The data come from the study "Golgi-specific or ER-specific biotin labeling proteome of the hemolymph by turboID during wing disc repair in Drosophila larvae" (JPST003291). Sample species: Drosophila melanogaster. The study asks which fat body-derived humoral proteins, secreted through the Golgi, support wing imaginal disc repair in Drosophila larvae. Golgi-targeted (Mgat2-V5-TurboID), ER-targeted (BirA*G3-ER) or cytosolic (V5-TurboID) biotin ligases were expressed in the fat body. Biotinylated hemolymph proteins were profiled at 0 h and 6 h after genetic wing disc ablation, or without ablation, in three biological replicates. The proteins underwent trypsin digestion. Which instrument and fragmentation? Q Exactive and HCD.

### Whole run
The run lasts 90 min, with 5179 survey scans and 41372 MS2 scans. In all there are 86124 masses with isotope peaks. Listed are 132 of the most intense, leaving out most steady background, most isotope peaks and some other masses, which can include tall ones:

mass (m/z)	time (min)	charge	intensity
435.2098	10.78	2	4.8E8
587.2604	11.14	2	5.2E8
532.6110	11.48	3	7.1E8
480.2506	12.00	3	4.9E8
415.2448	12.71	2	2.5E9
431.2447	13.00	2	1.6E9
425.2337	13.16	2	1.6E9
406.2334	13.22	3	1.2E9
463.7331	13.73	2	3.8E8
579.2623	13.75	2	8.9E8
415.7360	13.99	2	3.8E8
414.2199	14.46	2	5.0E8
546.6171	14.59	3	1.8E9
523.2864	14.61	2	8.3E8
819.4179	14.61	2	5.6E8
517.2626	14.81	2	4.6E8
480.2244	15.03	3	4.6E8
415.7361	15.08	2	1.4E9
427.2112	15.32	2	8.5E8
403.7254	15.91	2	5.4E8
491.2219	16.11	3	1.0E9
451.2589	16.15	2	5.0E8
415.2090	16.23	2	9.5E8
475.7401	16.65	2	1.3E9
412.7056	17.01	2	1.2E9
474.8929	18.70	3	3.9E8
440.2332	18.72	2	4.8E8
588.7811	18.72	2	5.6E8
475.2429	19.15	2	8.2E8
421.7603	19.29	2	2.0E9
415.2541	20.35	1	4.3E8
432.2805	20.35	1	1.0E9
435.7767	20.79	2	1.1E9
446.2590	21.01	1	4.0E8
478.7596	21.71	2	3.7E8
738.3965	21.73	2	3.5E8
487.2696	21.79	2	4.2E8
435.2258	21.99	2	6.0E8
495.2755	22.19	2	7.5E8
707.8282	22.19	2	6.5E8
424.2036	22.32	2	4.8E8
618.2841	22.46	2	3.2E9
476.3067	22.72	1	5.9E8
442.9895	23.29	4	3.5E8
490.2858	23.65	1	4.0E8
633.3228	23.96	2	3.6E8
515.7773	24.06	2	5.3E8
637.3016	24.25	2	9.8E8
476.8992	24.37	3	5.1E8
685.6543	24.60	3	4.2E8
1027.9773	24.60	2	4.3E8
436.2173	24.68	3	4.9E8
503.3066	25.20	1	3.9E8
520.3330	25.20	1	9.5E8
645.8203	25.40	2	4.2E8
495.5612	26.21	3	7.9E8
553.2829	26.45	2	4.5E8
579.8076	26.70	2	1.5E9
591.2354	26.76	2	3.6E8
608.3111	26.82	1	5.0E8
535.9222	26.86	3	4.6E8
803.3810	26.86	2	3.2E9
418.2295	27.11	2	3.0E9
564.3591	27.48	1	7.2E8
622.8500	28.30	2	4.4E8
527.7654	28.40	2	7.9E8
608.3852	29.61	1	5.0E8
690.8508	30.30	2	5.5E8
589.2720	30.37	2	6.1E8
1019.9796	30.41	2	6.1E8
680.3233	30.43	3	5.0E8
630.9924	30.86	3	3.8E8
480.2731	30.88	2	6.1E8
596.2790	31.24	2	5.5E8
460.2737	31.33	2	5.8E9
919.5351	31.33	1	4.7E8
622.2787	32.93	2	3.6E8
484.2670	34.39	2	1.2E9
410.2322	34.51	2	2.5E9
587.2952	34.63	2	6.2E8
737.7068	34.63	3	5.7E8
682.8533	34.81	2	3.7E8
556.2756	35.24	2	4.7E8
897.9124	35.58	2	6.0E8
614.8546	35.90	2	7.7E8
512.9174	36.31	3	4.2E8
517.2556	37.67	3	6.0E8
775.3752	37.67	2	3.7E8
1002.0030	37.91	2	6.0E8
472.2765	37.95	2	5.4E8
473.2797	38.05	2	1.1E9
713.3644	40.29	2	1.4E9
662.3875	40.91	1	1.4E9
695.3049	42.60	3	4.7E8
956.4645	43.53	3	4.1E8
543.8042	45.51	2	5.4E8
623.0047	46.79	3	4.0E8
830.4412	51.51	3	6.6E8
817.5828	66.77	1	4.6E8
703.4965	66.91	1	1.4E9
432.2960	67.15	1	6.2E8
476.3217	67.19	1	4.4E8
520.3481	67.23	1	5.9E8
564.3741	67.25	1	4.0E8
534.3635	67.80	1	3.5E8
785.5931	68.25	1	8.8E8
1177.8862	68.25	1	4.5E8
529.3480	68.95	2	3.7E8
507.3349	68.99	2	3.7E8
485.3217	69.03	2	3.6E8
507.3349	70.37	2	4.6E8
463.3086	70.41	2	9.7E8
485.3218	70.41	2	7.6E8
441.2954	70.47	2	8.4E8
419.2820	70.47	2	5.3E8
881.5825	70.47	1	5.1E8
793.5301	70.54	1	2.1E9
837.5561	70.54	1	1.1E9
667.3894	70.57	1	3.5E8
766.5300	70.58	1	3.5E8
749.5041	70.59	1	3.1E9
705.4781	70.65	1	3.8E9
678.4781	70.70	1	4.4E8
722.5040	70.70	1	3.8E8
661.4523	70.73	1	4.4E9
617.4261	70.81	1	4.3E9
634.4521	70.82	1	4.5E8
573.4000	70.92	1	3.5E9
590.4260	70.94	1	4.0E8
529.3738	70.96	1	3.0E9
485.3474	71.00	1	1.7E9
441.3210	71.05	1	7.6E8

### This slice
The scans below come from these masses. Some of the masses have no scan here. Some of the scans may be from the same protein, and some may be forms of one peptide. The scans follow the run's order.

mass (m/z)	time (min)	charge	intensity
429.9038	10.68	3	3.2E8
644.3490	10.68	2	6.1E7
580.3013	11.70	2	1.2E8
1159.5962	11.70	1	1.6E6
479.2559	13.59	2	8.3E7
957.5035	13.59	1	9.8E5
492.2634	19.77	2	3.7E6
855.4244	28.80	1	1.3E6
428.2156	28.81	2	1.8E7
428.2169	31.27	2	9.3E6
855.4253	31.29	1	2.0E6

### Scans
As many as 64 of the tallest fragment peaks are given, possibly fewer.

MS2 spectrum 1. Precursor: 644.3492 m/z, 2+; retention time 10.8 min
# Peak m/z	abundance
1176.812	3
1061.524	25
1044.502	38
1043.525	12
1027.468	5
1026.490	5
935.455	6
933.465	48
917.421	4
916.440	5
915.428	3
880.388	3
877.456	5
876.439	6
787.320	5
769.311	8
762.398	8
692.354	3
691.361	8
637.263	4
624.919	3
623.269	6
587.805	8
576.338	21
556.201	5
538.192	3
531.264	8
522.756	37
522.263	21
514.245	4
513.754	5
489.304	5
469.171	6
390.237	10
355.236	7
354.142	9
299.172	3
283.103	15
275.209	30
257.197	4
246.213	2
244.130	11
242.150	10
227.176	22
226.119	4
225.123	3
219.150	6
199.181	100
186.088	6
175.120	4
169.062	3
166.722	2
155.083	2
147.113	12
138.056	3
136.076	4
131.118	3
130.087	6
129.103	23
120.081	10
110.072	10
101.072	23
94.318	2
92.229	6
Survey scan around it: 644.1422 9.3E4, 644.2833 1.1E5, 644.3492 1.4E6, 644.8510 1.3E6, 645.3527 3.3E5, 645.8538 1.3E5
Identified fragments:
y1 +K: 147.113
y2 +K: 275.209
y3 +D: 390.237
y4 +V: 489.304
y5 +S: 576.338
y6 +D: 691.361
y7 +A: 762.398
y8 +N: 876.439
y9 +G: 933.465
y10 +Q: 1061.524
y10^2+: 531.264
y11^2+ +I: 587.805
b2 +II: 227.176
b3 +Q: 355.236
y1-H2O: 129.103
y1-NH3: 130.087
y2-H2O: 257.197
y9-NH3: 916.440
y10-H2O: 1043.525
y10-NH3: 1044.502
y10-H2O^2+: 522.263
y10-NH3^2+: 522.756
a2: 199.181
internal QG: 186.088
internal IQ: 242.150
internal DK: 244.130
internal IQG: 299.172
Imm-Q: 101.072
Putative peptide: IIQGNADSVDKK (confident)
Protein: Larval serum protein 2 (Lsp2, Q24388)

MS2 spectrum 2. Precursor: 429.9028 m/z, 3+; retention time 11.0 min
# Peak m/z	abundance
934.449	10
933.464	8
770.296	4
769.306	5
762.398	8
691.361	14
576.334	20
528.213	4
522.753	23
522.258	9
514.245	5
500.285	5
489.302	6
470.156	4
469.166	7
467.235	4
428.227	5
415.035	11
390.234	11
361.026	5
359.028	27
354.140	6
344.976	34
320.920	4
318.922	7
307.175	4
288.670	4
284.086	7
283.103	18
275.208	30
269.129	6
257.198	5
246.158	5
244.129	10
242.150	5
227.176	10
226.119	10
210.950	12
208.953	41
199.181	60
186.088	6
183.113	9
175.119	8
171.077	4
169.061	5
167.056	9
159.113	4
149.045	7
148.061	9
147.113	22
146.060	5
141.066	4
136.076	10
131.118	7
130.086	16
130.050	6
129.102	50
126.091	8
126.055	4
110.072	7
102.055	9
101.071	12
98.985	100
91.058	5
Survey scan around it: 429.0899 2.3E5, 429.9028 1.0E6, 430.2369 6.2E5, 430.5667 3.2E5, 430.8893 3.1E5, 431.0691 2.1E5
Same neutral mass as scan 1, at another charge and at about the same time. Recurring here: that scan's y1, y2, y3, y4, y5, y6, y7 and y9.
Identified fragments:
y1 +K: 147.113
y2 +K: 275.208
y3 +D: 390.234
y4 +V: 489.302
y5 +S: 576.334
y5^2+: 288.670
y6 +D: 691.361
y7 +A: 762.398
y9 +GN: 933.464
y9^2+: 467.235
b2 +II: 227.176
y1-H2O: 129.102
y1-NH3: 130.086
y2-H2O: 257.198
y10-H2O^2+: 522.258
y10-NH3^2+: 522.753
a2: 199.181
Imm-Q: 101.071
Putative peptide: IIQGNADSVDKK (confident)
Protein: Larval serum protein 2 (Lsp2, Q24388)

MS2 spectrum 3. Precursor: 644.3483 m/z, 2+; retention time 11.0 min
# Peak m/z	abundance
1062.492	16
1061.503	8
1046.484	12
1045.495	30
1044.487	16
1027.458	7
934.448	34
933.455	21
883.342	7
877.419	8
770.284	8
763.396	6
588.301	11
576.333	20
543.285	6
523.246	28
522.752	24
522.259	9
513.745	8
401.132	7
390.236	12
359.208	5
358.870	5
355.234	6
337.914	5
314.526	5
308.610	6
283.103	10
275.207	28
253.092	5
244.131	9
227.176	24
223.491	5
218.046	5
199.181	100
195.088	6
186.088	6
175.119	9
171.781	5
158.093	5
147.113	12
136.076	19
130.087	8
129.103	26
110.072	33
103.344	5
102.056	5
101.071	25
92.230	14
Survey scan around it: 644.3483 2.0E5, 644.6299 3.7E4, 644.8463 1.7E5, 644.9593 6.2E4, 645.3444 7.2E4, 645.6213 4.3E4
The same precursor as scan 1 and at about the same time. Shared peaks include scan 1's b2, b3, y1, y2, y3, y5 and y9.
Identified fragments:
y1 +K: 147.113
y2 +K: 275.207
y3 +D: 390.236
y5 +SV: 576.333
y9: 933.455
b2 +II: 227.176
b3 +Q: 355.234
y1-H2O: 129.103
y1-NH3: 130.087
y10-NH3: 1044.487
y10-H2O^2+: 522.259
y10-NH3^2+: 522.752
a2: 199.181
internal QG-CO: 158.093
internal QG: 186.088
internal DK: 244.131
Imm-Q: 101.071
Putative peptide: IIQGNADSVDKK (confident)
Protein: Larval serum protein 2 (Lsp2, Q24388)

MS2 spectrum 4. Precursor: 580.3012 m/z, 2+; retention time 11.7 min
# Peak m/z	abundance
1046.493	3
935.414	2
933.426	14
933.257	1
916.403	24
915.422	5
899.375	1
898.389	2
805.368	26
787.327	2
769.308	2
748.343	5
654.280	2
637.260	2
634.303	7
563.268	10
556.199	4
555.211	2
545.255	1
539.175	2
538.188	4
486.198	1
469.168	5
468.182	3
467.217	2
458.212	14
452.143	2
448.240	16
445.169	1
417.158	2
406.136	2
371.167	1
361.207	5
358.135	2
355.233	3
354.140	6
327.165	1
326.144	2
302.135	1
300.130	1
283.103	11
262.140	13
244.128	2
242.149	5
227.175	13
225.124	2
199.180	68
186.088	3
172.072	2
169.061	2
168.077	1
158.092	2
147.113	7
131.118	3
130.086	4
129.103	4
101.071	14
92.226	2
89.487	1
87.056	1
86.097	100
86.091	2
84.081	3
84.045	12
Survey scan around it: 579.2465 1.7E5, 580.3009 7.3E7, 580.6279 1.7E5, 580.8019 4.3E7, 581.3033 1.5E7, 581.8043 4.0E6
Relative to scan 3, this peptide measures about 128.09 Da lighter. The peaks in common include scan 3's b2, b3 and y1. Shifted by that mass: that scan's y3 to 262.140 (y2 here), y5 to 448.240 (y4 here), y9 to 805.368 (y8 here).
Identified fragments:
y1 +K: 147.113
y2 +D: 262.140
y3 +V: 361.207
y4 +S: 448.240
y5 +D: 563.268
y6 +A: 634.303
y7 +N: 748.343
y8 +G: 805.368
y9 +Q: 933.426
y9^2+: 467.217
b2 +II: 227.175
b3 +Q: 355.233
y1-H2O: 129.103
y1-NH3: 130.086
y2-H2O: 244.128
y5-H2O: 545.255
y9-H2O: 915.422
y9-NH3: 916.403
y9-H2O^2+: 458.212
a2: 199.180
internal QG-CO: 158.092
internal GN: 172.072
internal QG: 186.088
internal IQ: 242.149
internal QGN: 300.130
internal DSV: 302.135
internal GNAD: 358.135
internal QGNA: 371.167
internal DSVD: 417.158
Imm-Q-NH3: 84.045
Imm-K-NH3: 84.081
Imm-L/I: 86.097
Imm-N: 87.056
Imm-Q: 101.071
Putative peptide: IIQGNADSVDK (confident)
Protein: Larval serum protein 2 (Lsp2, Q24388)

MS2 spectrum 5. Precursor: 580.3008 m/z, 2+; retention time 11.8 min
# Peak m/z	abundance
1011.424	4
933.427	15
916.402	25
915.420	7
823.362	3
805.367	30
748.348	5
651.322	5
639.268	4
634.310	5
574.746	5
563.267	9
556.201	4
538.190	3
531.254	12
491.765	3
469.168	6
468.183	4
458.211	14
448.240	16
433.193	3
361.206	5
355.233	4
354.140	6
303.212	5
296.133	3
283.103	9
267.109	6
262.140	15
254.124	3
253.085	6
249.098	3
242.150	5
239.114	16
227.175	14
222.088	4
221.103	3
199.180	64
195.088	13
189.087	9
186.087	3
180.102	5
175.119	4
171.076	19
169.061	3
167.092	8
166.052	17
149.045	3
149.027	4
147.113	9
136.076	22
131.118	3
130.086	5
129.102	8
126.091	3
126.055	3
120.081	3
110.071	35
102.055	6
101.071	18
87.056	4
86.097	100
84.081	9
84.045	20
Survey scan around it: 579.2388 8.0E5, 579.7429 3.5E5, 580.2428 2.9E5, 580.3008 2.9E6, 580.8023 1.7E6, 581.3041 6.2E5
Same precursor as scan 4 and at about the same time. Recurring here: scan 4's y2, y3, y4, y5, y6, y7, y8 and y9.
Identified fragments:
y1 +K: 147.113
y2 +D: 262.140
y3 +V: 361.206
y4 +S: 448.240
y5 +D: 563.267
y6 +A: 634.310
y7 +N: 748.348
y8 +G: 805.367
y9 +Q: 933.427
b2 +II: 227.175
b3 +Q: 355.233
y1-H2O: 129.102
y1-NH3: 130.086
y9-H2O: 915.420
y9-NH3: 916.402
y9-H2O^2+: 458.211
a2: 199.180
internal QG: 186.087
internal IQ: 242.150
Imm-Q-NH3: 84.045
Imm-K-NH3: 84.081
Imm-L/I: 86.097
Imm-N: 87.056
Imm-Q: 101.071
Putative peptide: IIQGNADSVDK (confident)
Protein: Larval serum protein 2 (Lsp2, Q24388)

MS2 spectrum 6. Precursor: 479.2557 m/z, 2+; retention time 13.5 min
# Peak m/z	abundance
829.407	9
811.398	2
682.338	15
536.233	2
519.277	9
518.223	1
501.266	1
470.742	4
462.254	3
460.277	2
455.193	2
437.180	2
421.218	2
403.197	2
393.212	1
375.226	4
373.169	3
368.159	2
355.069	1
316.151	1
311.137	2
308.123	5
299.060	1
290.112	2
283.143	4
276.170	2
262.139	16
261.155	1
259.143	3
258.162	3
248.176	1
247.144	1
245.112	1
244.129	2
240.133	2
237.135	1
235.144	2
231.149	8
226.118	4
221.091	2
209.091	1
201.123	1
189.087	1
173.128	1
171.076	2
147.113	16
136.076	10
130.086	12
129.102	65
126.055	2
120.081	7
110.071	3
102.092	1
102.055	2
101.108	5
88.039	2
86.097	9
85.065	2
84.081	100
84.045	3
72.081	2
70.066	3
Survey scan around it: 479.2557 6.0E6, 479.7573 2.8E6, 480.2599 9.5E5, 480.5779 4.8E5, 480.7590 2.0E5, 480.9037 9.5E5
Identified fragments:
y1 +K: 147.113
y2 +D: 262.139
y3 +L: 375.226
y4 +S: 462.254
y5 +G: 519.277
y6 +Y: 682.338
y7 +F: 829.407
b2 +KF: 276.170
b7: 811.398
y1-H2O: 129.102
y1-NH3: 130.086
y2-H2O: 244.129
y2-NH3: 245.112
y5-H2O: 501.266
b2-H2O: 258.162
b2-NH3: 259.143
b3-H2O: 421.218
b5-H2O^2+: 283.143
a1: 101.108
a2: 248.176
prec-NH3^2+: 470.742
internal YGS-H2O: 290.112
internal YGS: 308.123
internal SLD: 316.151
internal FYG: 368.159
internal GSLD: 373.169
internal FYGS: 455.193
Imm-K-NH3: 84.081
Imm-L/I: 86.097
Imm-D: 88.039
Imm-F: 120.081
Imm-Y: 136.076
Putative peptide: KFYGSLDK (confident)
Protein: Larval serum protein 2 (Lsp2, Q24388)

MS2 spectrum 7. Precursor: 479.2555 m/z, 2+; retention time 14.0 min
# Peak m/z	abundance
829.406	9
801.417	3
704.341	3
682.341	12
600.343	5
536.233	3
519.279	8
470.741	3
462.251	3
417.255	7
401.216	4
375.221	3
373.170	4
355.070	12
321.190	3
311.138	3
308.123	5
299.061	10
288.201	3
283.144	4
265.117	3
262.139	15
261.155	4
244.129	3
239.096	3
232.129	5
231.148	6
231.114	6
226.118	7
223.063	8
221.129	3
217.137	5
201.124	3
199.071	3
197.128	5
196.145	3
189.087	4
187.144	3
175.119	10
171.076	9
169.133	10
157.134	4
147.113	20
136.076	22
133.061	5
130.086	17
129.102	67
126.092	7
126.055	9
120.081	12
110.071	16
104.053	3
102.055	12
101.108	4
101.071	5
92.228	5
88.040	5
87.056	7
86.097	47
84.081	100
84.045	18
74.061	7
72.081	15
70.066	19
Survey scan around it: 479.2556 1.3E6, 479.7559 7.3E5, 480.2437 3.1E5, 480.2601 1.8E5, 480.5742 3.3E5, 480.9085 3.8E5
The same precursor as scan 6 and at about the same time. Recurring here: that scan's y1, y2, y3, y4, y5, y6 and y7.
Identified fragments:
y1 +K: 147.113
y2 +D: 262.139
y3 +L: 375.221
y4 +S: 462.251
y5 +G: 519.279
y6 +Y: 682.341
y7 +F: 829.406
y1-H2O: 129.102
y1-NH3: 130.086
y2-H2O: 244.129
b5-H2O^2+: 283.144
a1: 101.108
prec-NH3^2+: 470.741
internal YGS: 308.123
internal GSLD: 373.170
Imm-K-NH3: 84.081
Imm-L/I: 86.097
Imm-D: 88.040
Imm-F: 120.081
Imm-Y: 136.076
Putative peptide: KFYGSLDK (confident)
Protein: Larval serum protein 2 (Lsp2, Q24388)

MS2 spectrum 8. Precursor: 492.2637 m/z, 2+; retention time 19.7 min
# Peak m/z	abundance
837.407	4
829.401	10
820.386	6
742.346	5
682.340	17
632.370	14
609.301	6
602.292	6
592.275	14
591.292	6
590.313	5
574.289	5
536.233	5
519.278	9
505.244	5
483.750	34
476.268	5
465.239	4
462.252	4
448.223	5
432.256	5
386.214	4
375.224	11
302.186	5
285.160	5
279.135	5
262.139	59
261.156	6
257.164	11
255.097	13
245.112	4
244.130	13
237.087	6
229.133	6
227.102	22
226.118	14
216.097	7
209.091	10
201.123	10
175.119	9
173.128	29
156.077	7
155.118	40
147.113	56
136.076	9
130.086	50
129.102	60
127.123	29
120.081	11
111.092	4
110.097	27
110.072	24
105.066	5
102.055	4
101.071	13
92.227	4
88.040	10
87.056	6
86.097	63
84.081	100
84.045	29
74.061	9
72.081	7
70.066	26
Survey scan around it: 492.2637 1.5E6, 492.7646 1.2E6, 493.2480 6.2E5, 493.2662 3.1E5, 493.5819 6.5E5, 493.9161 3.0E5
Against scan 6, the neutral mass is about 26.02 Da heavier. The peaks in common include that scan's y1, y2, y3, y4, y5, y6 and y7. Shifted by that mass: that scan's b2 to 302.186, b7 to 837.407.
Identified fragments:
y1 +K: 147.113
y2 +D: 262.139
y3 +L: 375.224
y4 +S: 462.252
y5 +G: 519.278
y6 +Y: 682.340
y7 +F: 829.401
b1 +(+26)-K: 155.118
b2 +F: 302.186
b5 +YGS: 609.301
b7 +LD: 837.407
y1-H2O: 129.102
y1-NH3: 130.086
y2-H2O: 244.130
y2-NH3: 245.112
b2-NH3: 285.160
b3-NH3: 448.223
b4-NH3: 505.244
b5-H2O: 591.292
b5-NH3: 592.275
b7-NH3: 820.386
a1: 127.123
prec-NH3^2+: 483.750
internal SL-CO: 173.128
internal SL: 201.123
Imm-K-NH3: 84.081
Imm-L/I: 86.097
Imm-D: 88.040
Imm-F: 120.081
Imm-Y: 136.076
Putative peptide: (+26)-KFYGSLDK (fairly confident)
Protein: Larval serum protein 2 (Lsp2, Q24388)

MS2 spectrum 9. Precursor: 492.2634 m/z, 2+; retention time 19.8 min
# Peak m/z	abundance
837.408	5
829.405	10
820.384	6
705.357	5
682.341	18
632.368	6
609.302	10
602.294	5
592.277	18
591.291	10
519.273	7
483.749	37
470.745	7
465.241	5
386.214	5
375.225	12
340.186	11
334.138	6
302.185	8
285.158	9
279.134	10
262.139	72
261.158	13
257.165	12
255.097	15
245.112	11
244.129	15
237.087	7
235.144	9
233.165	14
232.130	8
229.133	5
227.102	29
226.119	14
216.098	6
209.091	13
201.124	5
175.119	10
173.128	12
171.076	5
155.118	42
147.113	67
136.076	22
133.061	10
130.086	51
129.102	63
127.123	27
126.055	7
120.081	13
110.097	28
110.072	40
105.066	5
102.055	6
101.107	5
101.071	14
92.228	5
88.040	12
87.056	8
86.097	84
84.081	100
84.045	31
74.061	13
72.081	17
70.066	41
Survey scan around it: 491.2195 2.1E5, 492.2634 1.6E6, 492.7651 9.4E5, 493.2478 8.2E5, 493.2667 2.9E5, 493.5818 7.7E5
Same precursor as scan 8 and at about the same time. Shared peaks include scan 8's b5, b7, y1, y2, y3, y5, y6 and y7.
Identified fragments:
y1 +K: 147.113
y2 +D: 262.139
y3 +L: 375.225
y5 +GS: 519.273
y6 +Y: 682.341
y7 +F: 829.405
b1 +(+26)-K: 155.118
b2 +F: 302.185
b3 +Y: 465.241
b5 +GS: 609.302
b7 +LD: 837.408
y1-H2O: 129.102
y1-NH3: 130.086
y2-H2O: 244.129
y2-NH3: 245.112
b2-NH3: 285.158
b5-H2O: 591.291
b5-NH3: 592.277
b6-NH3: 705.357
b7-NH3: 820.384
a1: 127.123
prec-NH3^2+: 483.749
internal SL-CO: 173.128
internal SL: 201.124
Imm-K-NH3: 84.081
Imm-L/I: 86.097
Imm-D: 88.040
Imm-K: 101.107
Imm-F: 120.081
Imm-Y: 136.076
Putative peptide: (+26)-KFYGSLDK (fairly confident)
Protein: Larval serum protein 2 (Lsp2, Q24388)

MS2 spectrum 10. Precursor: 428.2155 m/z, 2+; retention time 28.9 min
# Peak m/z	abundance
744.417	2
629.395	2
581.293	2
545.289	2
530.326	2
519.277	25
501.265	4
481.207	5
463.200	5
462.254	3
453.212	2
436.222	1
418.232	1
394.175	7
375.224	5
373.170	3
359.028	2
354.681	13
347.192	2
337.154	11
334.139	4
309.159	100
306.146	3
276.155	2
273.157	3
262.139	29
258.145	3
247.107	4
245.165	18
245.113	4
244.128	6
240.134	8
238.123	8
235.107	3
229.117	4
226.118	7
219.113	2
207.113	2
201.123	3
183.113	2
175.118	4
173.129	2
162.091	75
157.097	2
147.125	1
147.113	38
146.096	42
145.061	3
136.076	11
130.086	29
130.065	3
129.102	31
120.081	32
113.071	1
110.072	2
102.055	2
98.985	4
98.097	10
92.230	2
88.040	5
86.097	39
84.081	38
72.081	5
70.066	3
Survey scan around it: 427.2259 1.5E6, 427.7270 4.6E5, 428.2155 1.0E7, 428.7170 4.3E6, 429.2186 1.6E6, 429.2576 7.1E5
Relative to scan 9, the neutral mass is about 128.10 Da lighter. The peaks in common include that scan's y1, y2, y3 and y5. Moved by the same mass: scan 9's b3 to 337.154 (b2 here), b5 to 481.207 (b4 here).
Identified fragments:
y1 +K: 147.113
y2 +D: 262.139
y3 +L: 375.224
y4 +S: 462.254
y5 +G: 519.277
b2 +(+26)-FY: 337.154
b3 +G: 394.175
b4 +S: 481.207
y1-H2O: 129.102
y1-NH3: 130.086
y2-H2O: 244.128
y2-NH3: 245.113
y5-H2O: 501.265
b4-H2O: 463.200
a1: 146.096
a2: 309.159
a4: 453.212
internal GS: 145.061
internal SL-CO: 173.129
internal SL-H2O: 183.113
internal SL: 201.123
internal LD: 229.117
internal GSL-H2O: 240.134
internal GSL: 258.145
internal GSLD: 373.170
Imm-K-NH3: 84.081
Imm-L/I: 86.097
Imm-D: 88.040
Imm-F: 120.081
Imm-Y: 136.076
Putative peptide: (+26)-FYGSLDK (fairly confident)
Protein: Larval serum protein 2 (Lsp2, Q24388)

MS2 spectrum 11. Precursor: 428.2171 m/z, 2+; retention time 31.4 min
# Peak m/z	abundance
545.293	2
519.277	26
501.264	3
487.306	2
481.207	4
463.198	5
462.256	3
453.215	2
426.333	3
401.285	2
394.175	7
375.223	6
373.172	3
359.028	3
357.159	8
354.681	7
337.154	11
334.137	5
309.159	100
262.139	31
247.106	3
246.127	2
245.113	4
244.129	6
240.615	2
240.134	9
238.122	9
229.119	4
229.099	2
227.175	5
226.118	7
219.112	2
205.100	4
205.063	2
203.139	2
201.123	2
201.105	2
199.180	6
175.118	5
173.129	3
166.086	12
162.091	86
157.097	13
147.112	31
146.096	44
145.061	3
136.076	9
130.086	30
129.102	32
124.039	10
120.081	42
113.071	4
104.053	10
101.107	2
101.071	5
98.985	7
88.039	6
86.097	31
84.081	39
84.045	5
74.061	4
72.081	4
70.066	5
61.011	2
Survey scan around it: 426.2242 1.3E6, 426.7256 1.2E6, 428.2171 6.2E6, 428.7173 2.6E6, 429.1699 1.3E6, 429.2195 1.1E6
The same precursor as scan 10, but 2 min later. The peaks in common include that scan's b2, b3, b4, y1, y2, y3, y4 and y5.
Identified fragments:
y1 +K: 147.112
y2 +D: 262.139
y3 +L: 375.223
y4 +S: 462.256
y5 +G: 519.277
b2 +(+26)-FY: 337.154
b3 +G: 394.175
b4 +S: 481.207
y1-H2O: 129.102
y1-NH3: 130.086
y2-H2O: 244.129
y2-NH3: 245.113
y5-H2O: 501.264
b4-H2O: 463.198
a1: 146.096
a2: 309.159
a4: 453.215
internal GS: 145.061
internal SL-CO: 173.129
internal SL: 201.123
internal LD: 229.119
internal GSLD: 373.172
Imm-K-NH3: 84.081
Imm-L/I: 86.097
Imm-D: 88.039
Imm-K: 101.107
Imm-F: 120.081
Imm-Y: 136.076
Putative peptide: (+26)-FYGSLDK (fairly confident)
Protein: Larval serum protein 2 (Lsp2, Q24388)

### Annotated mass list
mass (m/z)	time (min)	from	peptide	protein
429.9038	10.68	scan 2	IIQGNADSVDKK	Lsp2
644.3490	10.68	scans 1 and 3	IIQGNADSVDKK	Lsp2
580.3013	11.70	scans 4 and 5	IIQGNADSVDK	Lsp2
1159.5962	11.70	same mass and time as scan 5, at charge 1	IIQGNADSVDK	Lsp2
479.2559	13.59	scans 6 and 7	KFYGSLDK	Lsp2
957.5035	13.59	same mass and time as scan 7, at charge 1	KFYGSLDK	Lsp2
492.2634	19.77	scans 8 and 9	(+26)-KFYGSLDK	Lsp2
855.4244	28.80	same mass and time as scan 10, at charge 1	(+26)-FYGSLDK	Lsp2
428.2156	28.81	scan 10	(+26)-FYGSLDK	Lsp2
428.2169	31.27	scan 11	(+26)-FYGSLDK	Lsp2
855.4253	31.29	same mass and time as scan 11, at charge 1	(+26)-FYGSLDK	Lsp2

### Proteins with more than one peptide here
- Scans 1, 2, 3, 4, 5, 6, 7, 8, 9, 10 and 11: 4 peptides of Larval serum protein 2 (Lsp2, Q24388). These scans cover residues 356-374 of its 701 residues.